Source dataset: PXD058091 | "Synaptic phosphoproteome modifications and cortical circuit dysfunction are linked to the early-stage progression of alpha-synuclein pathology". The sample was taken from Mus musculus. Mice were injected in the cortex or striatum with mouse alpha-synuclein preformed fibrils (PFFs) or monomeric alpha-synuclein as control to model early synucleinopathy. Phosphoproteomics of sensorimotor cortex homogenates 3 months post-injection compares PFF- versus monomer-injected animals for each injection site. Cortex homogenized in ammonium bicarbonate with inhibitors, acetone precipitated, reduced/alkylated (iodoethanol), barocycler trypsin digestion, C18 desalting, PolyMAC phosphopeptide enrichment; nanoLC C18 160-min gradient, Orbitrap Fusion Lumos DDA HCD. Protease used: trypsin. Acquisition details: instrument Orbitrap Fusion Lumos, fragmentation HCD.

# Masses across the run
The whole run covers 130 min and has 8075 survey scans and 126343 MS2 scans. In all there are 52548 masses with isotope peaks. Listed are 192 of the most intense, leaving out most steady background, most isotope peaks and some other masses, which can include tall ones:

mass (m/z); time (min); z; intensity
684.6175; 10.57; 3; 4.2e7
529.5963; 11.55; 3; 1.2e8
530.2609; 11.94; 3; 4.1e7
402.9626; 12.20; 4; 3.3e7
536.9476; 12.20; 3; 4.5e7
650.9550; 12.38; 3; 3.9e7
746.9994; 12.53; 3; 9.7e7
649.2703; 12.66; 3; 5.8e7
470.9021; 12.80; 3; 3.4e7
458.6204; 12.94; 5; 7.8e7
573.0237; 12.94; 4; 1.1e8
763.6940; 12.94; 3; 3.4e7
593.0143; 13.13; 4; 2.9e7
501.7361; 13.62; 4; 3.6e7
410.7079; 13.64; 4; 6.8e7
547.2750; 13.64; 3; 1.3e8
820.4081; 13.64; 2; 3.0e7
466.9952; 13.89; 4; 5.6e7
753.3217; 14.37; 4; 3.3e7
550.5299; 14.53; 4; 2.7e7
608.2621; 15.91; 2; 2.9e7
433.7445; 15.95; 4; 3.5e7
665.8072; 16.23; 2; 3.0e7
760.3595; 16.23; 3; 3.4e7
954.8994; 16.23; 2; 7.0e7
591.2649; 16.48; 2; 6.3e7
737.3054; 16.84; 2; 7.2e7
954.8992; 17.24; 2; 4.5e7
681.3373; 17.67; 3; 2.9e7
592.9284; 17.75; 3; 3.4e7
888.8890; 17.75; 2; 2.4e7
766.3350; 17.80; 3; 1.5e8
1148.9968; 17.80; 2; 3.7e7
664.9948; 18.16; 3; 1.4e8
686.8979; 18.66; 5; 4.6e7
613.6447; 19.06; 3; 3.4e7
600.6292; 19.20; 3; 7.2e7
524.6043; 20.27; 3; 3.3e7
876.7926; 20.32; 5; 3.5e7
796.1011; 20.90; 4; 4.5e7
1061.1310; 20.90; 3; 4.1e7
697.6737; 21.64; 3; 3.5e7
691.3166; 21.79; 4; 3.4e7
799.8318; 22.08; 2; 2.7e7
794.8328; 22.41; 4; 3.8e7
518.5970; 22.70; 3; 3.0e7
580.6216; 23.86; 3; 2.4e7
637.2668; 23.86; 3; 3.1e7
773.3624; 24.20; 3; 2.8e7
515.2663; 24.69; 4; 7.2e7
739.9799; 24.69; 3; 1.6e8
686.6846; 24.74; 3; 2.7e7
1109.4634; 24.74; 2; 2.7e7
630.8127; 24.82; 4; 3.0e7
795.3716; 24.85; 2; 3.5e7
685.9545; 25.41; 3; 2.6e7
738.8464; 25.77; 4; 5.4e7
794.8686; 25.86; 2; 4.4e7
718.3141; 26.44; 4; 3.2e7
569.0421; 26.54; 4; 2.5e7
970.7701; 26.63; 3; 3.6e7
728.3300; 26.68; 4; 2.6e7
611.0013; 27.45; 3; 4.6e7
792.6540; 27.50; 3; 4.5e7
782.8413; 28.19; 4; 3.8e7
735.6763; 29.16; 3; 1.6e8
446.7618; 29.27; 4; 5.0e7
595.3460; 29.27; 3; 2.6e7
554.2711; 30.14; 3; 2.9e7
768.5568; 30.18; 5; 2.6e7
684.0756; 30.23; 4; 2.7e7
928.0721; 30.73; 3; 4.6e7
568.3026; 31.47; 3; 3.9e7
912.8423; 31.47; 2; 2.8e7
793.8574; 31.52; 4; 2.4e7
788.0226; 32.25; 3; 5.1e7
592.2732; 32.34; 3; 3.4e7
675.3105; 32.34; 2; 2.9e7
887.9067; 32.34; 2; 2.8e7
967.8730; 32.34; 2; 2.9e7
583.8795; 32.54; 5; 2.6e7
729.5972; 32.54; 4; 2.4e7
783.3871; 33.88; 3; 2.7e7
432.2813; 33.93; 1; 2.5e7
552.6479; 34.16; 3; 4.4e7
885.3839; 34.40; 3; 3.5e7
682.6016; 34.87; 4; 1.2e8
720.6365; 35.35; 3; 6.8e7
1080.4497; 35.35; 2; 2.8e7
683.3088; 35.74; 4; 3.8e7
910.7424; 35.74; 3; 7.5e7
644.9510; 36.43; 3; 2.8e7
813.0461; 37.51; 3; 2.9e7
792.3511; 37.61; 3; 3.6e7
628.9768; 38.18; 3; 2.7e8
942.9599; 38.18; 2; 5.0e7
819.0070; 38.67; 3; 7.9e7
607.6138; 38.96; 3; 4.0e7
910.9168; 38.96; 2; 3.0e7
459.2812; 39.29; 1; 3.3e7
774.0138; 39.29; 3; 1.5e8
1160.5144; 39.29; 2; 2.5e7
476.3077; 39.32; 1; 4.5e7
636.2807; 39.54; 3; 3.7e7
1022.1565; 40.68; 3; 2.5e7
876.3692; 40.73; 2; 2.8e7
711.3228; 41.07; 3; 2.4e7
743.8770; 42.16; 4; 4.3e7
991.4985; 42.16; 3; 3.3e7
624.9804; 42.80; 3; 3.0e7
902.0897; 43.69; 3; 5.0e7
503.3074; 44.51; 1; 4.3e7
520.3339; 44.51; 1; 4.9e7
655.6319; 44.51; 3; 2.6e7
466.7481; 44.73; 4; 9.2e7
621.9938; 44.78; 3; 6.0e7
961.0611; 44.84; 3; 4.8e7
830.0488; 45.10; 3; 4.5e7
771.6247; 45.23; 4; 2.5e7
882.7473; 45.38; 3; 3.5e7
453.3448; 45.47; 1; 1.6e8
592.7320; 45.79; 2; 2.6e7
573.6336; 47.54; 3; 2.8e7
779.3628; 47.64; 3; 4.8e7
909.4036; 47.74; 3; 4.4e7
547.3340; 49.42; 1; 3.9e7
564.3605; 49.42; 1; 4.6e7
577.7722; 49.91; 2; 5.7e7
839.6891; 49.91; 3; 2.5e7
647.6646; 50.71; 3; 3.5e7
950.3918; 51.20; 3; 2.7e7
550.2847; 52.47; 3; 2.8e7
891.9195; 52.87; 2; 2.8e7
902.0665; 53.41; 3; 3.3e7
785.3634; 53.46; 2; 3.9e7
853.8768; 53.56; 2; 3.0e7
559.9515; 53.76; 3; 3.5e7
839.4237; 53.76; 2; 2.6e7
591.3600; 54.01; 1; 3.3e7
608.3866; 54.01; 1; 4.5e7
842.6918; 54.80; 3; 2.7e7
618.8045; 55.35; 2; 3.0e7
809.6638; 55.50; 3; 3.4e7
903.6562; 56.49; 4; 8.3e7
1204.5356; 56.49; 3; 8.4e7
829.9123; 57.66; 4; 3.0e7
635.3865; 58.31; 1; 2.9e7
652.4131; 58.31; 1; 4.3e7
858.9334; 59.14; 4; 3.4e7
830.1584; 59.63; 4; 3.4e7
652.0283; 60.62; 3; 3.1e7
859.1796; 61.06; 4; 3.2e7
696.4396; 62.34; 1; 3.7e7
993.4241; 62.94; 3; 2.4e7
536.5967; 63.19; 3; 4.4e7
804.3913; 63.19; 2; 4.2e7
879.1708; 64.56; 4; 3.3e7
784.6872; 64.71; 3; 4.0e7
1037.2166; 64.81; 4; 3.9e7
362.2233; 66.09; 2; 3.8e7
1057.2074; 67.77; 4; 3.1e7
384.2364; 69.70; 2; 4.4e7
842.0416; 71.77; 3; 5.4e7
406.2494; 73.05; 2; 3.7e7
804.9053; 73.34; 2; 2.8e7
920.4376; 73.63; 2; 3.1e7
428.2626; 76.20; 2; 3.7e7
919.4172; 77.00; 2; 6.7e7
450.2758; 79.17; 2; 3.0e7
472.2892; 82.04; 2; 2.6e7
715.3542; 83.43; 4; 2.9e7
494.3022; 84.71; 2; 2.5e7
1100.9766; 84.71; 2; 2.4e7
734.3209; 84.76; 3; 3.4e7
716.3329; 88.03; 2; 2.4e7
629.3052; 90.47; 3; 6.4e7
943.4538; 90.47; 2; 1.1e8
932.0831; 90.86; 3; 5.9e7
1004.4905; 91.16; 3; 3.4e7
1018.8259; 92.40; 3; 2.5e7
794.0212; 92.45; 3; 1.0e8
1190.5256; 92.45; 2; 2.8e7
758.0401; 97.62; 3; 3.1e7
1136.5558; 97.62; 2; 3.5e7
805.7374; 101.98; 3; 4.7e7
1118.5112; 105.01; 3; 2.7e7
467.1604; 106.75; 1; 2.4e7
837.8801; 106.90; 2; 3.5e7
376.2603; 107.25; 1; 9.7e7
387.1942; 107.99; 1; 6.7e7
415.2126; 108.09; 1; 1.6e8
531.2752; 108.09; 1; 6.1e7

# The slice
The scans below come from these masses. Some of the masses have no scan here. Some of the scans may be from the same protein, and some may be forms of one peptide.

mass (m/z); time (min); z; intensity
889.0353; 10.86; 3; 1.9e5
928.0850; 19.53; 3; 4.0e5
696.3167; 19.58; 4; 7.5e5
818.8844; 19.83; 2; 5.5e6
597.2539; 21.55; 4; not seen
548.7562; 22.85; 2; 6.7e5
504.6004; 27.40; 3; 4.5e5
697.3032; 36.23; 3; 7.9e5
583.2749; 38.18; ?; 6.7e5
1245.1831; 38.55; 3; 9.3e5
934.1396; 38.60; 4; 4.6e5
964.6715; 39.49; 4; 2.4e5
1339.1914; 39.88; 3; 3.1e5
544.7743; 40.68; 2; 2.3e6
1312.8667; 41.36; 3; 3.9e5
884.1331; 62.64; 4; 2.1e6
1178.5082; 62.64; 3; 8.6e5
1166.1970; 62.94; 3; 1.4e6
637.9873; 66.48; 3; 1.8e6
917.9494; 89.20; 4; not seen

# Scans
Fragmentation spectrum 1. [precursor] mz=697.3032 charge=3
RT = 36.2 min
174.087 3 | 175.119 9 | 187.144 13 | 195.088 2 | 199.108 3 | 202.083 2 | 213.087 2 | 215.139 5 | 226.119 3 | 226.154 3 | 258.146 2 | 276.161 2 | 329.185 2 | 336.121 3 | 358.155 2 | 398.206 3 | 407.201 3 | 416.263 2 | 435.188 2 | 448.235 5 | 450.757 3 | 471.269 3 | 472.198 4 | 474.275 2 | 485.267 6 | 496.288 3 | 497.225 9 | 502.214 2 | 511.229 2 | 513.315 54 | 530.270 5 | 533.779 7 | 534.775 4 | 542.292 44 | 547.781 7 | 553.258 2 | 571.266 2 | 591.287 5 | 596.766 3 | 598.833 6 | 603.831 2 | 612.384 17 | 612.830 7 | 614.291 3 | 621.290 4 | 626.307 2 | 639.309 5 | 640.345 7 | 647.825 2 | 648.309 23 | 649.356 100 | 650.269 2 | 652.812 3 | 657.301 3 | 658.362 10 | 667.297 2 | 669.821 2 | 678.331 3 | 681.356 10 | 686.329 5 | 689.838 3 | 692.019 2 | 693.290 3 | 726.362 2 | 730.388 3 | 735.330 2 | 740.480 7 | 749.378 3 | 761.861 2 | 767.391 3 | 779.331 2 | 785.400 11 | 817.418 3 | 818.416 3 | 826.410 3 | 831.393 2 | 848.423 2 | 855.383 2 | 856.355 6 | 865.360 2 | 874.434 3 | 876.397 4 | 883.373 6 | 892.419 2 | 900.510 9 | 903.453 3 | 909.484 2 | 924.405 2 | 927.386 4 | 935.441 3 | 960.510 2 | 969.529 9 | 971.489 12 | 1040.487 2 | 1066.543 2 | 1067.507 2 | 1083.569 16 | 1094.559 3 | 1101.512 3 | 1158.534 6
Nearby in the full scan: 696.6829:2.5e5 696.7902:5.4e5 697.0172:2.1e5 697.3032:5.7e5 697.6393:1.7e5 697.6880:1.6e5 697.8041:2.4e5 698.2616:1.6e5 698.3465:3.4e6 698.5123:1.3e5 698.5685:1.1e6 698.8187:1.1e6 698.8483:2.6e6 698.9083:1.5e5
Best hit: RTSETS[Phospho]IS[Phospho]PPGSSIGSPNR
How sure: 0.30
Other candidates: RTSET[Phospho]SIS[Phospho]PPGSSIGSPNR, 0.20; RTS[Phospho]ETSIS[Phospho]PPGSSIGSPNR, 0.20; RT[Phospho]SETSIS[Phospho]PPGSSIGSPNR, 0.10
From: Actin-binding LIM protein 3 (Ablim3, Q69ZX8)
Fragment annotation (best match): [(175.119, "y1"), (530.270, "y5"), (730.388, "y7"), (817.418, "y8"), (874.434, "y9"), (971.489, "y10"), (534.775, "y11++"), (511.229, "b9-H3PO4++"), (818.416, "y8 M+1")]

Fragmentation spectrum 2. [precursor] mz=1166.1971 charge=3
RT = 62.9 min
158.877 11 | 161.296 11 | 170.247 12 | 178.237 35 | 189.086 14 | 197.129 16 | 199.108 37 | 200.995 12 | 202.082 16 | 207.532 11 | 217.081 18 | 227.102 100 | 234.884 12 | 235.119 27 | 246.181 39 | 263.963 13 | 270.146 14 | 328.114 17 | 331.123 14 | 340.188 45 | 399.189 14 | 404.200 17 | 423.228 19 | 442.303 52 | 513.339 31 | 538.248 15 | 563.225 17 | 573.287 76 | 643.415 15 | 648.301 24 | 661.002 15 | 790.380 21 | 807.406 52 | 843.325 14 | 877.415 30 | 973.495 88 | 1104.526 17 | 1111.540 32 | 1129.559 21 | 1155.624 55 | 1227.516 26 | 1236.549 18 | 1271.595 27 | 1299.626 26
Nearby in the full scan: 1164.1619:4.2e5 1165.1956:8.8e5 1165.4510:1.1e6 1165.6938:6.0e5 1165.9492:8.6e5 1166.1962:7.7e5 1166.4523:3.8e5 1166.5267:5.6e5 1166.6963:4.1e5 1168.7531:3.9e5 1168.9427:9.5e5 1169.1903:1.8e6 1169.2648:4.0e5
Best hit: SEPELTTVAEVDESN[Deamidated]GEEKS[Phospho]EPVSETEAPVVK
How sure: 0.40
Other candidates: SEPELTTVAEVDESNGEEKS[Phospho]EPVSETEAPVVK selected as M+1, 0.15
From: Pleckstrin homology domain containing, family A member 5 (Plekha5, E9Q6H8), if the peptide is right
Fragment annotation (best match): [(246.181, "y2"), (442.303, "y4"), (513.339, "y5"), (1155.624, "y11"), (790.380, "y14++"), (217.081, "b2"), (1271.595, "b12"), (538.248, "b5-H2O"), (189.086, "a2"), (340.188, "internal-PEL"), (399.189, "internal-TEAP")]

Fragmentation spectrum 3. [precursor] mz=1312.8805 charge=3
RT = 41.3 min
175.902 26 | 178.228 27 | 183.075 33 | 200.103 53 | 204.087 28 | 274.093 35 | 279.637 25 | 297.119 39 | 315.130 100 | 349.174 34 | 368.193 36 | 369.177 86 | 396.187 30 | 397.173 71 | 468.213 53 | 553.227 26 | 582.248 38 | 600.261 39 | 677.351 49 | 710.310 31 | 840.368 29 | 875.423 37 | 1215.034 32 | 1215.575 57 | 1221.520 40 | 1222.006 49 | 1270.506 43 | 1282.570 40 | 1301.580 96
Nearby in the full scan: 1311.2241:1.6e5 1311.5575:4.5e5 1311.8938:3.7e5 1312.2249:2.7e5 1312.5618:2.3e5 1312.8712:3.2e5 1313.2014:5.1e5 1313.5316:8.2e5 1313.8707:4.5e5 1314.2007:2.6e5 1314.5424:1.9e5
Best hit: QADVADQQTTELPAENGETENQS[Phospho]PAS[Phospho]EEEKEAKSD selected as M+1
How sure: 0.45
From: Non-histone chromosomal protein HMG-14 (Hmgn1, P18608), if the peptide is right
Fragment annotation: [(349.174, "y3"), (677.351, "y6"), (468.213, "y8++"), (200.103, "b2"), (315.130, "b3"), (600.261, "b6"), (1301.580, "y12-H3PO4"), (183.075, "b2-NH3"), (297.119, "b3-H2O"), (396.187, "b4-H2O"), (397.173, "b4-NH3"), (582.248, "b6-H2O"), (710.310, "b7-H2O"), (1282.570, "b12-H2O")]

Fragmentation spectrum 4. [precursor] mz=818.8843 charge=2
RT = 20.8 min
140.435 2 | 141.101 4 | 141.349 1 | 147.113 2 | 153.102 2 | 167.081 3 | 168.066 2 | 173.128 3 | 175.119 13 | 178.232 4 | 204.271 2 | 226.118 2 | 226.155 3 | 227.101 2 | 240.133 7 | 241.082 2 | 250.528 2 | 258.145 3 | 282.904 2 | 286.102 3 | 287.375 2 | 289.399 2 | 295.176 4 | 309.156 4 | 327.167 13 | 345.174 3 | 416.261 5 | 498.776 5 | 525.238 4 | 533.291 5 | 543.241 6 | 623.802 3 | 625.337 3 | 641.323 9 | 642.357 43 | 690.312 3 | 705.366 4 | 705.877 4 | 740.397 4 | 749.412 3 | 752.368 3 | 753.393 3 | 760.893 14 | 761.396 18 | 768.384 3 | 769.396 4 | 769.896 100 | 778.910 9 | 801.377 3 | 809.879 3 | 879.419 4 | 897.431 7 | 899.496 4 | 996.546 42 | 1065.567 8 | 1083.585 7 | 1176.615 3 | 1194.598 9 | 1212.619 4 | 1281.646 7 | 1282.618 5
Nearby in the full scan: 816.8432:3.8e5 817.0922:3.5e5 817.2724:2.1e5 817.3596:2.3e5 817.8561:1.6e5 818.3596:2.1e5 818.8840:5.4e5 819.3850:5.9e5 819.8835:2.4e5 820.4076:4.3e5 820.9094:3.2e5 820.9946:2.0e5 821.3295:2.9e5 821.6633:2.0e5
Best hit: [Acetyl]-SKSES[Phospho]PKEPEQLR
How sure: 0.55
Other candidates: [Acetyl]-SKS[Phospho]ESPKEPEQLR, 0.45
From: Heterogeneous nuclear ribonucleoprotein A1 (Hnrnpa1, P49312)
Fragment annotation (best match): [(175.119, "y1"), (416.261, "y3"), (642.357, "y5"), (899.496, "y7"), (996.546, "y8"), (498.776, "y8++"), (690.312, "y11++"), (258.145, "b2"), (345.174, "b3"), (753.393, "y6-H2O"), (1065.567, "y9-H3PO4"), (533.291, "y9-H3PO4++"), (1281.646, "y11-H3PO4"), (641.323, "y11-H3PO4++"), (705.366, "y12-H3PO4++"), (240.133, "b2-H2O"), (327.167, "b3-H2O"), (543.241, "b5-H3PO4"), (768.384, "b7-H3PO4"), (897.431, "b8-H3PO4"), (769.896, "precursor-H3PO4++"), (809.879, "precursor-H2O++"), (226.155, "internal-PK"), (227.101, "internal-EP")]

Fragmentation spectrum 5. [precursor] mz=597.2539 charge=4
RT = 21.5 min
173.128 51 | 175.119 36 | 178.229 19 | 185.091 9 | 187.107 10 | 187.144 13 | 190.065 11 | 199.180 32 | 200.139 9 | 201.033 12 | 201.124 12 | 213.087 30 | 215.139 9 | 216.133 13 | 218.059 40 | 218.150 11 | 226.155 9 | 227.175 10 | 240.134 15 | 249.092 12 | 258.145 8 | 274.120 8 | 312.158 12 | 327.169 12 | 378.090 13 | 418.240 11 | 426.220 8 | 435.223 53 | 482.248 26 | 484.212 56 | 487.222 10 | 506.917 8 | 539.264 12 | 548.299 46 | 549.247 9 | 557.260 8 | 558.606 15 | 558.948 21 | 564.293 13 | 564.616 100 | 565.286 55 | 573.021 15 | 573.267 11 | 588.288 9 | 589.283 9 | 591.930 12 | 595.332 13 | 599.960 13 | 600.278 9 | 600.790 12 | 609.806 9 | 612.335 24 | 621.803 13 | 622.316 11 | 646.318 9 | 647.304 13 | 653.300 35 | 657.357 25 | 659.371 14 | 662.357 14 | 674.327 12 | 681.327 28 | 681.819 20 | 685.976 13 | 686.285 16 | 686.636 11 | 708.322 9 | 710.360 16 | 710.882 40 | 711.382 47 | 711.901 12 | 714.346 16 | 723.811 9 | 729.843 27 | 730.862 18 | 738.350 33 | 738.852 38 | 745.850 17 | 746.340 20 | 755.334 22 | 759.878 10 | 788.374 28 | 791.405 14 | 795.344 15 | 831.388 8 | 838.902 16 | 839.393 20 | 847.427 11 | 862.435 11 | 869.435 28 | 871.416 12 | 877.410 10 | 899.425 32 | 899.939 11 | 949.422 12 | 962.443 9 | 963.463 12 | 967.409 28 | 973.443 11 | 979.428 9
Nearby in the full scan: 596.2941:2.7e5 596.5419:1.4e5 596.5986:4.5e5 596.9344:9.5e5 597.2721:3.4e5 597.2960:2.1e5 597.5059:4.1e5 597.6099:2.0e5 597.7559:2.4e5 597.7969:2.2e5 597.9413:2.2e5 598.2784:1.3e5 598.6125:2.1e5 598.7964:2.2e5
Best hit: no peptide assigned

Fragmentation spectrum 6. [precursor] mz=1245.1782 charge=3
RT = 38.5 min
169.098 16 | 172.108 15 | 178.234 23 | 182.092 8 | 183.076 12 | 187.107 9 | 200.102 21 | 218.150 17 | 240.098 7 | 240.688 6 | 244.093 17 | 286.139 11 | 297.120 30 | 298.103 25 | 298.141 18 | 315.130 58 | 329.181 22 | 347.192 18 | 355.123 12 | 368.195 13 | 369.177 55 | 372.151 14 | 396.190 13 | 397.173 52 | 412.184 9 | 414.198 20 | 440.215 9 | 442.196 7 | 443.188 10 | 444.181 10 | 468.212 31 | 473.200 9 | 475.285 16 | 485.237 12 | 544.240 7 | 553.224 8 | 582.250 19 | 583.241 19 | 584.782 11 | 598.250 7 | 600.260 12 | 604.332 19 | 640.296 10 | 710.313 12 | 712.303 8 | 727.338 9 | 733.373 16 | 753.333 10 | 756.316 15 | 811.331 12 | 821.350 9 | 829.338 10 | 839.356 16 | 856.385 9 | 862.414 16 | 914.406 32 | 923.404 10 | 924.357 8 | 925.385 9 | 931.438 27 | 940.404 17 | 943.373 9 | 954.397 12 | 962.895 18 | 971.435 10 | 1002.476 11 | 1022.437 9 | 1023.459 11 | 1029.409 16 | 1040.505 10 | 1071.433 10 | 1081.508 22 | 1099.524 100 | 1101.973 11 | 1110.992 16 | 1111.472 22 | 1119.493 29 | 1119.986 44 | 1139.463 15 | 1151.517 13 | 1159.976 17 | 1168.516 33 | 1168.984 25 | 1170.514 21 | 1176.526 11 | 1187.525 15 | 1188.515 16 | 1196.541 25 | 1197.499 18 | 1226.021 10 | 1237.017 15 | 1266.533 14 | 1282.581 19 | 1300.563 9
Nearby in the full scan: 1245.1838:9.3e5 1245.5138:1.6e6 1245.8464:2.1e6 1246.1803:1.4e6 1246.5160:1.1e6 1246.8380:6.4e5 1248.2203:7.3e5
Best hit: QADVADQQTTELPAENGETENQS[Phospho]PAS[Phospho]EEEKEAK
How sure: 0.95
From: Non-histone chromosomal protein HMG-14 (Hmgn1, P18608)
Fragment annotation: [(218.150, "y2"), (347.192, "y3"), (475.285, "y4"), (604.332, "y5"), (733.373, "y6"), (862.414, "y7"), (1029.409, "y8"), (1197.499, "y10"), (200.102, "b2"), (315.130, "b3"), (414.198, "b4"), (485.237, "b5"), (600.260, "b6"), (856.385, "b8"), (1187.525, "b11"), (329.181, "y3-H2O"), (931.438, "y8-H3PO4"), (1002.476, "y9-H3PO4"), (1099.524, "y10-H3PO4"), (1266.533, "y11-H3PO4"), (962.895, "y17-H3PO4++"), (182.092, "b2-H2O"), (183.076, "b2-NH3"), (297.120, "b3-H2O"), (298.103, "b3-NH3"), (396.190, "b4-H2O"), (397.173, "b4-NH3"), (468.212, "b5-NH3"), (582.250, "b6-H2O"), (583.241, "b6-NH3"), (710.313, "b7-H2O"), (839.356, "b8-NH3"), (940.404, "b9-NH3"), (1282.581, "b12-H2O"), (172.108, "a2"), (169.098, "internal-PA"), (244.093, "internal-DQ"), (286.139, "internal-ADV"), (298.141, "internal-PAE"), (372.151, "internal-DQQ"), (412.184, "internal-PAEN"), (443.188, "internal-ADQQ"), (473.200, "internal-DQQT"), (598.250, "internal-PAENGE")]

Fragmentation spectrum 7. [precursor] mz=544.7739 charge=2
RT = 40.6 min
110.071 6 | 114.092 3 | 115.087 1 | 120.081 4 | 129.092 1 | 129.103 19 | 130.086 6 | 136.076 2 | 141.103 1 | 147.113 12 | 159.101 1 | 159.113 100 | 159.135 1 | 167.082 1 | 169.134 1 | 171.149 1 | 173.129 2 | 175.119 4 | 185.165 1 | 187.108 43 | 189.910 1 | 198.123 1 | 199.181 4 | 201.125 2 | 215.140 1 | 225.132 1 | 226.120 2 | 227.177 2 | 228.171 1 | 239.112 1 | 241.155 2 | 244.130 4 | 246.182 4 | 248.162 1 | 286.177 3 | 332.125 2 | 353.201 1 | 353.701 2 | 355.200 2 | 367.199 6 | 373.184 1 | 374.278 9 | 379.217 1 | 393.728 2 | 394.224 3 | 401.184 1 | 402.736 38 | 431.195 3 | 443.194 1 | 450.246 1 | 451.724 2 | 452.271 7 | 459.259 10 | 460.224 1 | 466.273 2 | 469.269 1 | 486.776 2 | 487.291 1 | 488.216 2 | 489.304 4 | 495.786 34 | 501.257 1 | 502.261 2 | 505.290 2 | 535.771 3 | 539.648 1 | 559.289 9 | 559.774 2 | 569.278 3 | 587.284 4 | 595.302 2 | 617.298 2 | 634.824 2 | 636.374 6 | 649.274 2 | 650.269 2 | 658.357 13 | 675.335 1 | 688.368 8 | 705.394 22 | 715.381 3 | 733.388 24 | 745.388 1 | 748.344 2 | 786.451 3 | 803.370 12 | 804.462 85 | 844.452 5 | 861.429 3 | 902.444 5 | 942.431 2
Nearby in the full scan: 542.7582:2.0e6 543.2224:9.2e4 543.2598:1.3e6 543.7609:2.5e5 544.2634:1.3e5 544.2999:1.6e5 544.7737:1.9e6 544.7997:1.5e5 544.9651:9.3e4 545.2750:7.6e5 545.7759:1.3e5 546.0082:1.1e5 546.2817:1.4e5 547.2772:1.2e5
Best hit: SVVS[Phospho]FDKVK
How sure: 0.99
From: Scaffold attachment factor B1 (Safb, D3YXK2)
Fragment annotation: [(147.113, "y1"), (246.182, "y2"), (374.278, "y3"), (489.304, "y4"), (636.374, "y5"), (803.370, "y6"), (902.444, "y7"), (451.724, "y7++"), (501.257, "y8++"), (187.108, "b2"), (286.177, "b3"), (942.431, "b8"), (129.103, "y1-H2O"), (130.086, "y1-NH3"), (228.171, "y2-H2O"), (705.394, "y6-H3PO4"), (353.201, "y6-H3PO4++"), (804.462, "y7-H3PO4"), (402.736, "y7-H3PO4++"), (452.271, "y8-H3PO4++"), (355.200, "b4-H3PO4"), (502.261, "b5-H3PO4"), (617.298, "b6-H3PO4"), (745.388, "b7-H3PO4"), (844.452, "b8-H3PO4"), (159.113, "a2"), (495.786, "precursor-H3PO4++"), (535.771, "precursor-H2O++"), (244.130, "internal-DK"), (120.081, "imm(F)")]

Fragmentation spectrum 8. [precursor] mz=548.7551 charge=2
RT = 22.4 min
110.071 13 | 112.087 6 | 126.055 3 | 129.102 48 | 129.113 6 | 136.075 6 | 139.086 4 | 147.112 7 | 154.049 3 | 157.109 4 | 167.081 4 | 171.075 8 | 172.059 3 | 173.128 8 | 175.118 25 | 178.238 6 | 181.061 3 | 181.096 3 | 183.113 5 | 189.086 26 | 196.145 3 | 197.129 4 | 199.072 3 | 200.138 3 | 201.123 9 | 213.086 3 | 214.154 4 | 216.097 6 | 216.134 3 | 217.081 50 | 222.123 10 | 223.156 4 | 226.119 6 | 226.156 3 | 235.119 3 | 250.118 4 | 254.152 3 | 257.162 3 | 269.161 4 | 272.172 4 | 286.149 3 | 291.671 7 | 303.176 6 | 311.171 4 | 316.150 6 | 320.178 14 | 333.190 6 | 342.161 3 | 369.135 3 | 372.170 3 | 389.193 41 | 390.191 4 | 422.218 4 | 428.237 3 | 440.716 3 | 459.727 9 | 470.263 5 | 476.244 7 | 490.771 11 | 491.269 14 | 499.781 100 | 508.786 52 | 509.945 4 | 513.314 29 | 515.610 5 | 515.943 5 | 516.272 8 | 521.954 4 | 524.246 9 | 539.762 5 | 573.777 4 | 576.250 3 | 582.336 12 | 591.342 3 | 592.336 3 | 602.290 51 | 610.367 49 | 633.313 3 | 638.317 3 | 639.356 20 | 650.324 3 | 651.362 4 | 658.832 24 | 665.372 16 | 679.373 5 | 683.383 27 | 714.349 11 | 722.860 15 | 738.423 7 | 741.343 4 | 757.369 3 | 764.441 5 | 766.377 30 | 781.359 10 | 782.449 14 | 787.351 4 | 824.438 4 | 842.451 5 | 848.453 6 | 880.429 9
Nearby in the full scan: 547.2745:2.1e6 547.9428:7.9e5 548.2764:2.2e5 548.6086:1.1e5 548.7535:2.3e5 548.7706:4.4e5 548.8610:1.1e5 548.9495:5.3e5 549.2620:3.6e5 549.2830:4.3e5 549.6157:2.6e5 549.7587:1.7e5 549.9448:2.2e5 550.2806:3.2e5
Best hit: SEVTS[Phospho]PIQR
How sure: 0.90
Other candidates: SEVT[Phospho]SPIQR, 0.05
From: Pleckstrin homology domain containing, family A member 5 (Plekha5, E9Q6H8)
Fragment annotation (best match): [(175.118, "y1"), (303.176, "y2"), (513.314, "y4"), (257.162, "y4++"), (781.359, "y6"), (880.429, "y7"), (440.716, "y7++"), (217.081, "b2"), (316.150, "b3"), (157.109, "y1-H2O"), (286.149, "y2-NH3"), (582.336, "y5-H3PO4"), (291.671, "y5-H3PO4++"), (683.383, "y6-H3PO4"), (782.449, "y7-H3PO4"), (199.072, "b2-H2O"), (189.086, "a2"), (112.087, "imm(R-NH3)"), (129.113, "imm(R)")]

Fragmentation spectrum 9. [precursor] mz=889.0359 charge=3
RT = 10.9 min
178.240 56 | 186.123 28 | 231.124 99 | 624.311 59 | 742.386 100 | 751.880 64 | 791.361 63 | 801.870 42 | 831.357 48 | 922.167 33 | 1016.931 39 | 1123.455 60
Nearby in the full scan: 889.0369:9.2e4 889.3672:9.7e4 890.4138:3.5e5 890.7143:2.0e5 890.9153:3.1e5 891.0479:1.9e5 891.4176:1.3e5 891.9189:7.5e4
Best hit: GKHPDGEEDGNS[Phospho]DQSQASEATGGRR
How sure: 0.45
Other candidates: GKHPDGEEDGNSDQSQAS[Phospho]EATGGRR, 0.05; GKHPDGEEDGNSDQS[Phospho]QASEATGGRR, 0.05
From: Melanoma-associated antigen D1 (Maged2, Q9ER67), if the peptide is right
Fragment annotation (best match): [(624.311, "y12++"), (1123.455, "y21++"), (186.123, "b2"), (801.870, "y16-H3PO4++"), (1016.931, "y20-H3PO4++")]

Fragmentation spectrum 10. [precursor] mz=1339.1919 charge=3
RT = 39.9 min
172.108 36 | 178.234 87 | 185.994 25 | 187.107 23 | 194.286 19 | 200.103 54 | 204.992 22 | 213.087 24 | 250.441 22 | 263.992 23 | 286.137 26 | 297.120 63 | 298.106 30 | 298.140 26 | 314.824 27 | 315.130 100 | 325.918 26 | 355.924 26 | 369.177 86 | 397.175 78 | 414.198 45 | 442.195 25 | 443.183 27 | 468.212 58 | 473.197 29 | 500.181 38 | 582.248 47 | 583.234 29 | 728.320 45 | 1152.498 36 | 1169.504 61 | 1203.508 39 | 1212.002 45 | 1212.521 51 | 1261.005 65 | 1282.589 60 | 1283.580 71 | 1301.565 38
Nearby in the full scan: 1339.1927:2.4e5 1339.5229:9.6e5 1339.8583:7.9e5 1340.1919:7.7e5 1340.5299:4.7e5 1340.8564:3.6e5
Best hit: QADVADQQTTELPAENGET[Phospho]ENQS[Phospho]PASEEEKEAKS[Phospho]D
How sure: 0.15
Other candidates: QADVADQQTT[Phospho]ELPAENGETENQS[Phospho]PASEEEKEAKS[Phospho]D, 0.10; QADVADQQT[Phospho]TELPAENGETENQS[Phospho]PASEEEKEAKS[Phospho]D, 0.10
From: Non-histone chromosomal protein HMG-14 (Hmgn1, P18608), if the peptide is right
Fragment annotation (best match): [(500.181, "y4"), (200.103, "b2"), (315.130, "b3"), (414.198, "b4"), (728.320, "b7"), (297.120, "b3-H2O"), (298.106, "b3-NH3"), (397.175, "b4-NH3"), (468.212, "b5-NH3"), (582.248, "b6-H2O"), (583.234, "b6-NH3"), (1169.504, "b11-H2O"), (1282.589, "b12-H2O"), (1283.580, "b12-NH3"), (172.108, "a2"), (286.137, "internal-ADV"), (298.140, "internal-PAE"), (473.197, "internal-DQQT")]

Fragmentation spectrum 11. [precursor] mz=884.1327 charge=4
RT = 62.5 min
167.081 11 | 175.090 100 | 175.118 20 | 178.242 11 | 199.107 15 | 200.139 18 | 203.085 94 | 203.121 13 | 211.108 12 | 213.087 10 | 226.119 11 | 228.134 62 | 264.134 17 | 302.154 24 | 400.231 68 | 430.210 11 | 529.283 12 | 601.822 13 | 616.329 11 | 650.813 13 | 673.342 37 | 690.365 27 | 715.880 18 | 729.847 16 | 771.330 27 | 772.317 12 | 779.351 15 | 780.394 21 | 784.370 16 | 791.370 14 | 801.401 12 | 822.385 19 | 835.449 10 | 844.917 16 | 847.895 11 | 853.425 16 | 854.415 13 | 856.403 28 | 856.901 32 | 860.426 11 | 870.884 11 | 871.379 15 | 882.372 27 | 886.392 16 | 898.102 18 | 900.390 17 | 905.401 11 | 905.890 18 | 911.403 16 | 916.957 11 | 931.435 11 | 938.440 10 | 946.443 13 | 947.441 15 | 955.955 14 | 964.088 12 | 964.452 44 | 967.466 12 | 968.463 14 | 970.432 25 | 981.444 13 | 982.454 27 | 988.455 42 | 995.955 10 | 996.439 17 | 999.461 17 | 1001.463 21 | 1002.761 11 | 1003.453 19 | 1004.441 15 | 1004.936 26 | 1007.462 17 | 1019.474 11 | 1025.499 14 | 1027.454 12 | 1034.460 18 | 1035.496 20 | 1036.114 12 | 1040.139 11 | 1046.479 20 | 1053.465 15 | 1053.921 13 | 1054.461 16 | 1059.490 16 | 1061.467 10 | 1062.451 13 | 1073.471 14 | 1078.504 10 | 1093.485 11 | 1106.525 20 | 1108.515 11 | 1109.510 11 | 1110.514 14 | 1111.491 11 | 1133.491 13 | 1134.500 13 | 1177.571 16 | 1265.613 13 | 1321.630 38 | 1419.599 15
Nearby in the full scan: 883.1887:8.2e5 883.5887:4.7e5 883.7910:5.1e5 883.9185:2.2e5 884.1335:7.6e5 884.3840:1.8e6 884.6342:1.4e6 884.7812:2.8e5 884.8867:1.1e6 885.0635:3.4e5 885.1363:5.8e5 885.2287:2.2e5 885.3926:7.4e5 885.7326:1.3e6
Best hit: AMVQVSDQTMHSIPTS[Phospho]PSHGSAAAYQGFS[Phospho]PQR
How sure: 0.90
From: Pleckstrin homology domain containing, family A member 5 (Plekha5, E9Q6H8)
Fragment annotation: [(175.118, "y1"), (400.231, "y3"), (771.330, "y6"), (1062.451, "y8"), (1133.491, "y9"), (1419.599, "y13"), (870.884, "y16++"), (203.085, "b2"), (302.154, "b3"), (430.210, "b4"), (529.283, "b5"), (616.329, "y5-H3PO4"), (673.342, "y6-H3PO4"), (801.401, "y7-H3PO4"), (964.452, "y8-H3PO4"), (1035.496, "y9-H3PO4"), (1106.525, "y10-H3PO4"), (1177.571, "y11-H3PO4"), (1321.630, "y13-H3PO4"), (729.847, "y14-H3PO4++"), (905.401, "y17-H3PO4++"), (1004.441, "y19-H3PO4++"), (1073.471, "b10-H2O"), (175.090, "a2"), (871.379, "y16++ M+1"), (1004.936, "y19-H3PO4++ M+1"), (1134.500, "y9 M+1")]

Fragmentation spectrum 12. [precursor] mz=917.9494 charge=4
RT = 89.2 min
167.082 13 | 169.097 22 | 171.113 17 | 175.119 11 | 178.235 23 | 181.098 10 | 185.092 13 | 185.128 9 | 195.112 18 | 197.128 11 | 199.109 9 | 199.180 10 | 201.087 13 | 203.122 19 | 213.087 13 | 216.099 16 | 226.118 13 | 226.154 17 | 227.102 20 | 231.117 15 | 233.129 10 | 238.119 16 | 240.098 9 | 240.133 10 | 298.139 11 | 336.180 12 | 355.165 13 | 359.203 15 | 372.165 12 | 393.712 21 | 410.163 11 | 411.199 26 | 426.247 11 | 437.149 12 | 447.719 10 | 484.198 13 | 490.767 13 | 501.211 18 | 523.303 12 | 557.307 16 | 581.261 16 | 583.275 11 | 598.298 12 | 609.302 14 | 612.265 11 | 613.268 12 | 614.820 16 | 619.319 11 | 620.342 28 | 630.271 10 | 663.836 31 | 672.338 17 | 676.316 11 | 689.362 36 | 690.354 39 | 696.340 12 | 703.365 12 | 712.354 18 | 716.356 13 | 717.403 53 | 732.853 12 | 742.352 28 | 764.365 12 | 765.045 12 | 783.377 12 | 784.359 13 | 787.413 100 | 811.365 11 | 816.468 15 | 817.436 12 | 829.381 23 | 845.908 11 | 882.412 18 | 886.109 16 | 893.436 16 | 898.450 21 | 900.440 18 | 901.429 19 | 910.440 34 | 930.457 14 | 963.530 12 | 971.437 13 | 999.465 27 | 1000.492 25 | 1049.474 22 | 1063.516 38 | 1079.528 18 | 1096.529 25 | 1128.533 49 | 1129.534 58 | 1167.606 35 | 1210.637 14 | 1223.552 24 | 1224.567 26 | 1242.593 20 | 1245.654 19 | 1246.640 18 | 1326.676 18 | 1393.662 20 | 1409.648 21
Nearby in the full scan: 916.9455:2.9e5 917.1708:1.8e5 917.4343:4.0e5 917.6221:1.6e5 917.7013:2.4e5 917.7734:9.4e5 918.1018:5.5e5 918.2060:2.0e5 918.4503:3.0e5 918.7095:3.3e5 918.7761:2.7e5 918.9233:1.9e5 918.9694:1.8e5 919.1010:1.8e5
Best hit: GIPPPPQTAPPPPPAPY[Phospho]YFDSGPPPTFSPPPPPGR selected as M+1
How sure: 0.25
Other candidates: GIPPPPQTAPPPPPAPYY[Phospho]FDSGPPPTFSPPPPPGR selected as M+1, 0.25; GIPPPPQT[Phospho]APPPPPAPYYFDSGPPPTFSPPPPPGR selected as M+1, 0.05
From: SH3 and multiple ankyrin repeat domains protein 3 (Shank3, Q4ACU6), if the peptide is right
Fragment annotation (best match): [(175.119, "y1"), (426.247, "y4"), (523.303, "y5"), (620.342, "y6"), (717.403, "y7"), (359.203, "y7++"), (1246.640, "y12"), (171.113, "b2"), (787.413, "y8-NH3"), (393.712, "y8-H2O++"), (614.820, "y12-H2O++"), (1326.676, "y13-NH3"), (663.836, "y13-NH3++")]

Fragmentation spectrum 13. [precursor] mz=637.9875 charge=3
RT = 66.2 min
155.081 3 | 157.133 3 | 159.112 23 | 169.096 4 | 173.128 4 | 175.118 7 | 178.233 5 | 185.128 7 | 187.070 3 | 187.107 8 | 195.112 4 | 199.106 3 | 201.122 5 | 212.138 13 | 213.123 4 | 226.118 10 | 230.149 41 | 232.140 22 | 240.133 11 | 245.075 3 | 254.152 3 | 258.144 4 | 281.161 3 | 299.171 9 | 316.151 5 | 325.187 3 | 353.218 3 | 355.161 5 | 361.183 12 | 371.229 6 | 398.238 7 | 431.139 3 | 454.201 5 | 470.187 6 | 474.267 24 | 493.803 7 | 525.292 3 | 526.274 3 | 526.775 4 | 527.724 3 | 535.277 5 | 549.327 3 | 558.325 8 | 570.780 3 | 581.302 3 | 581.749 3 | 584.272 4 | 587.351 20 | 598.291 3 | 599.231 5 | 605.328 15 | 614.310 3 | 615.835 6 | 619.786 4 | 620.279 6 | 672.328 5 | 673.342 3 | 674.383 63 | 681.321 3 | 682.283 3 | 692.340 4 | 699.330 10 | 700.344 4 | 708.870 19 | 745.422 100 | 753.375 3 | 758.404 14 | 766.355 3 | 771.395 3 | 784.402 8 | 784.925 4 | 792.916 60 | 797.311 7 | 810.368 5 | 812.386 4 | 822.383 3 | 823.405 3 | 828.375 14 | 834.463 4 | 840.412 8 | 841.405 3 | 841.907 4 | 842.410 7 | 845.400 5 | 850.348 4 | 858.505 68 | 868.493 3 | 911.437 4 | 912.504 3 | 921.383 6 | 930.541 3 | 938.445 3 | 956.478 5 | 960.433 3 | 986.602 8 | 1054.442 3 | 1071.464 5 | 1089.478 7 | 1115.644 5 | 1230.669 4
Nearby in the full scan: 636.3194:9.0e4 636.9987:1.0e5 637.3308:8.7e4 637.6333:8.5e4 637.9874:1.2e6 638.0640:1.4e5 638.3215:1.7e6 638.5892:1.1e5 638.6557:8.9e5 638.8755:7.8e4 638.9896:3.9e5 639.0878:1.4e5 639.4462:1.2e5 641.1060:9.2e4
Best hit: TKS[Phospho]VGEDEKLASLLEGR
How sure: 0.99
From: SH3 and multiple ankyrin repeat domains protein 3 (Shank3, Q4ACU6)
Fragment annotation: [(175.118, "y1"), (232.140, "y2"), (361.183, "y3"), (474.267, "y4"), (587.351, "y5"), (674.383, "y6"), (745.422, "y7"), (858.505, "y8"), (986.602, "y9"), (493.803, "y9++"), (1115.644, "y10"), (558.325, "y10++"), (1230.669, "y11"), (615.835, "y11++"), (708.870, "y13++"), (758.404, "y14++"), (841.907, "y15++"), (230.149, "b2"), (682.283, "b6"), (797.311, "b7"), (1054.442, "b9"), (527.724, "b9++"), (584.272, "b10++"), (619.786, "b11++"), (549.327, "y10-H2O++"), (792.916, "y15-H3PO4++"), (212.138, "b2-H2O"), (213.123, "b2-NH3"), (299.171, "b3-H3PO4"), (398.238, "b4-H3PO4"), (699.330, "b7-H3PO4"), (828.375, "b8-H3PO4"), (956.478, "b9-H3PO4"), (535.277, "b10-H3PO4++"), (614.310, "b12-H3PO4++"), (605.328, "precursor-H3PO4+++"), (157.133, "internal-LA-CO"), (173.128, "internal-SL-CO"), (185.128, "internal-LA"), (187.070, "internal-GE"), (201.122, "internal-SL"), (240.133, "internal-EK-H2O"), (245.075, "internal-ED"), (258.144, "internal-EK"), (353.218, "internal-EKL-H2O"), (371.229, "internal-EKL"), (431.139, "internal-GEDE"), (842.410, "y15++ M+1")]

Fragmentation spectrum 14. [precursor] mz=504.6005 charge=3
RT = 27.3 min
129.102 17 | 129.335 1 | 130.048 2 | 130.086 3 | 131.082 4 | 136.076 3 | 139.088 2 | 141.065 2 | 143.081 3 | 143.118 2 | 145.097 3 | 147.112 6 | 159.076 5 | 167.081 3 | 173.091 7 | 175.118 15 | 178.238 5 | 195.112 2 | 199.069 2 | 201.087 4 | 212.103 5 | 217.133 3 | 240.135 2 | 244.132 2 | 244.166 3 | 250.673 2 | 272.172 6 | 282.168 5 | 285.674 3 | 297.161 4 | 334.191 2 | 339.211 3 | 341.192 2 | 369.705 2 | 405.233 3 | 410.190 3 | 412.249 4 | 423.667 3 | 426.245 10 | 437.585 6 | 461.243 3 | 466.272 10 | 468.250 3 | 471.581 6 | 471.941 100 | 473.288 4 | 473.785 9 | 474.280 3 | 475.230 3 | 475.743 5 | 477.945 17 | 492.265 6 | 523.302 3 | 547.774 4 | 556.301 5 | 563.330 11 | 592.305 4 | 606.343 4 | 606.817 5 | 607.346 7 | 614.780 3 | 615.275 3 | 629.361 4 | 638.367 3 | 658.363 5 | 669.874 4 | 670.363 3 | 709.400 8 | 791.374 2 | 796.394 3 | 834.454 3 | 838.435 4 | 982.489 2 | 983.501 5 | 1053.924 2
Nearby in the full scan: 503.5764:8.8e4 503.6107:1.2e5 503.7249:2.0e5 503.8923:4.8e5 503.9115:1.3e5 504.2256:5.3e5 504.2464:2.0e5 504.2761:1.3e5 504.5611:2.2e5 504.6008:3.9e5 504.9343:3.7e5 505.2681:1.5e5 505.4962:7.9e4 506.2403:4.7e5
Best hit: RLS[Phospho]EGRGLPPPPR
How sure: 0.99
From: Scaffold attachment factor B1 (Safb, D3YXK2)
Fragment annotation: [(175.118, "y1"), (272.172, "y2"), (466.272, "y4"), (563.330, "y5"), (282.168, "y5++"), (473.785, "y9++"), (475.230, "b8++"), (629.361, "y12-H3PO4++"), (339.211, "b3-H3PO4"), (468.250, "b4-H3PO4"), (341.192, "b6-H3PO4++"), (369.705, "b7-H3PO4++"), (426.245, "b8-H3PO4++"), (523.302, "b10-H3PO4++"), (471.941, "precursor-H3PO4+++"), (195.112, "internal-PP")]

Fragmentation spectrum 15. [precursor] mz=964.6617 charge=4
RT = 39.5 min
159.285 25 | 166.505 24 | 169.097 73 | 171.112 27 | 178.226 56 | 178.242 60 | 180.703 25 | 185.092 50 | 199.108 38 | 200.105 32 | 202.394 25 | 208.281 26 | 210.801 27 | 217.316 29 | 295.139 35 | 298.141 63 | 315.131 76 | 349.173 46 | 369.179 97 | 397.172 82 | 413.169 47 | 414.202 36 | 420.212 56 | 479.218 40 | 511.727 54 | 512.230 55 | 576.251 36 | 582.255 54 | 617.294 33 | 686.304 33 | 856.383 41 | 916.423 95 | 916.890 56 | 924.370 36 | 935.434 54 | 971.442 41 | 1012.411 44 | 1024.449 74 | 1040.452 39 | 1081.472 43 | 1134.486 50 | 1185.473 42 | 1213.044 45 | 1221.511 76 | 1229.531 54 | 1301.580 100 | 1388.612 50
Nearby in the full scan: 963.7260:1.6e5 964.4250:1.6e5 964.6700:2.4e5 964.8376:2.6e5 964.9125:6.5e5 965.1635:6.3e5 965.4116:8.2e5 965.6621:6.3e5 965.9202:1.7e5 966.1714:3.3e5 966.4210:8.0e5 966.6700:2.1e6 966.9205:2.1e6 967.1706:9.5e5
Relative to scan 6, this peptide measures about 122.10 Da heavier. Shared peaks include that scan's b2, b3, b4 and b8.
Best hit: QADVADQQTTELPAENGETENQSPAS[Phospho]EEEKEAKSD
How sure: 0.50
Other candidates: QADVADQQTTELPAENGETENQS[Phospho]PASEEEKEAKSD, 0.30
From: Non-histone chromosomal protein HMG-14 (Hmgn1, P18608)
Fragment annotation (best match): [(349.173, "y3"), (420.212, "y4"), (935.434, "y8"), (200.105, "b2"), (315.131, "b3"), (414.202, "b4"), (856.383, "b8"), (1301.580, "y12-H3PO4"), (1388.612, "y13-H3PO4"), (1185.473, "y21-H2O++"), (1229.531, "y23-H3PO4++"), (397.172, "b4-NH3"), (582.255, "b6-H2O"), (298.141, "internal-PAE")]

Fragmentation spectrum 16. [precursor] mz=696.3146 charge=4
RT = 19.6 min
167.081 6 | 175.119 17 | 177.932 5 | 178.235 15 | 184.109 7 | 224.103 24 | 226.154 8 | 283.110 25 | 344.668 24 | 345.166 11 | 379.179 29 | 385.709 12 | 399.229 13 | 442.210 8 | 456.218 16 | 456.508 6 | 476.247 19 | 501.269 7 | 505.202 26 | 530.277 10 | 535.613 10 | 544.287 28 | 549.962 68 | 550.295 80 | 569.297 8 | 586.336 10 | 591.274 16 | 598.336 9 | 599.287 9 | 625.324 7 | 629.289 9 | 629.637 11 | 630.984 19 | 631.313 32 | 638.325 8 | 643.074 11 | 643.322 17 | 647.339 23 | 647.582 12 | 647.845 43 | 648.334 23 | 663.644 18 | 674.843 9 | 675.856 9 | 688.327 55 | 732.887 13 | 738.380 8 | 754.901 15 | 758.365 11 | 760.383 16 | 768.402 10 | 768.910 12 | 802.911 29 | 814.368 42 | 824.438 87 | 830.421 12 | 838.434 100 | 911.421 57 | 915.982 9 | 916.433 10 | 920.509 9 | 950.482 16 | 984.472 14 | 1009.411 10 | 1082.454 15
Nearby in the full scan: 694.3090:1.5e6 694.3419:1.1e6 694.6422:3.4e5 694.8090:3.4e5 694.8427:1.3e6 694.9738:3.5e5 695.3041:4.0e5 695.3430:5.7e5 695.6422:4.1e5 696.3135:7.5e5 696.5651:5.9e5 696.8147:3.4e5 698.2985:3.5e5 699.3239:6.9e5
Best hit: KGGALREERPGAAGGGAS[Phospho]APGS[Phospho]PDETAR
How sure: 0.90
From: Protocadherin-8 (Pcdh8, Q7TSK3)
Fragment annotation: [(175.119, "y1"), (476.247, "y4"), (591.274, "y5"), (688.327, "y6"), (344.668, "y6++"), (1009.411, "y9"), (505.202, "y9++"), (732.887, "b16++"), (768.402, "b17++"), (379.179, "y7-H3PO4++"), (814.368, "y8-H3PO4"), (911.421, "y9-H3PO4"), (456.218, "y9-H3PO4++"), (802.911, "b18-H3PO4++"), (838.434, "b19-H3PO4++"), (768.910, "b17++ M+1")]

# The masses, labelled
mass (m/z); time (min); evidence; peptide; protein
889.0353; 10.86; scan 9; GKHPDGEEDGNS[Phospho]DQSQASEATGGRR (only a guess); Maged2, if the peptide is right
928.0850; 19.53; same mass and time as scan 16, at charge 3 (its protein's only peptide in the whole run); KGGALREERPGAAGGGAS[Phospho]APGS[Phospho]PDETAR; Pcdh8 (rests on one peptide)
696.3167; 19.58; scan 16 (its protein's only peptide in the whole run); KGGALREERPGAAGGGAS[Phospho]APGS[Phospho]PDETAR; Pcdh8 (rests on one peptide)
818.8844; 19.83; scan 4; [Acetyl]-SKSES[Phospho]PKEPEQLR (site uncertain); Hnrnpa1
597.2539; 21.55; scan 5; no label; -
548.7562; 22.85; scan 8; SEVTS[Phospho]PIQR (site uncertain); Plekha5
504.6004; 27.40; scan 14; RLS[Phospho]EGRGLPPPPR; Safb
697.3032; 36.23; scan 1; RTSETS[Phospho]IS[Phospho]PPGSSIGSPNR (site uncertain); Ablim3
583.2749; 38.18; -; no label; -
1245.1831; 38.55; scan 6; QADVADQQTTELPAENGETENQS[Phospho]PAS[Phospho]EEEKEAK; Hmgn1
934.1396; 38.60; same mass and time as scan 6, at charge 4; QADVADQQTTELPAENGETENQS[Phospho]PAS[Phospho]EEEKEAK; Hmgn1
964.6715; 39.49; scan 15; QADVADQQTTELPAENGETENQSPAS[Phospho]EEEKEAKSD (site uncertain); Hmgn1
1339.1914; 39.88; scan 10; QADVADQQTTELPAENGET[Phospho]ENQS[Phospho]PASEEEKEAKS[Phospho]D (only a guess); Hmgn1, if the peptide is right
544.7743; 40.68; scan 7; SVVS[Phospho]FDKVK; Safb
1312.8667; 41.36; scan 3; QADVADQQTTELPAENGETENQS[Phospho]PAS[Phospho]EEEKEAKSD selected as M+1 (only a guess); Hmgn1, if the peptide is right
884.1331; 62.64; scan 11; AMVQVSDQTMHSIPTS[Phospho]PSHGSAAAYQGFS[Phospho]PQR; Plekha5
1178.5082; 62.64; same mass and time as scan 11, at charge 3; AMVQVSDQTMHSIPTS[Phospho]PSHGSAAAYQGFS[Phospho]PQR; Plekha5
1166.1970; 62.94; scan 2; SEPELTTVAEVDESN[Deamidated]GEEKS[Phospho]EPVSETEAPVVK (only a guess); Plekha5, if the peptide is right
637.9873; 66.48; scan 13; TKS[Phospho]VGEDEKLASLLEGR; Shank3
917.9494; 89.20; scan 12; GIPPPPQTAPPPPPAPY[Phospho]YFDSGPPPTFSPPPPPGR selected as M+1 (only a guess); Shank3, if the peptide is right

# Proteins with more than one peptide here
- Scans 6 and 15: 2 peptides of Non-histone chromosomal protein HMG-14 (Hmgn1, P18608). These scans cover residues 62-96 of its 96 residues. Scans 3 and 10 may belong here too.
- Scans 7 and 14: 2 peptides of Scaffold attachment factor B1 (Safb, D3YXK2). These scans cover residues 623-631 and 827-839 of its 937 residues.
- Scans 8 and 11: 2 peptides of Pleckstrin homology domain containing, family A member 5 (Plekha5, E9Q6H8). These scans cover residues 535-566 and 570-578 of its 1269 residues. Scan 2 may belong here too.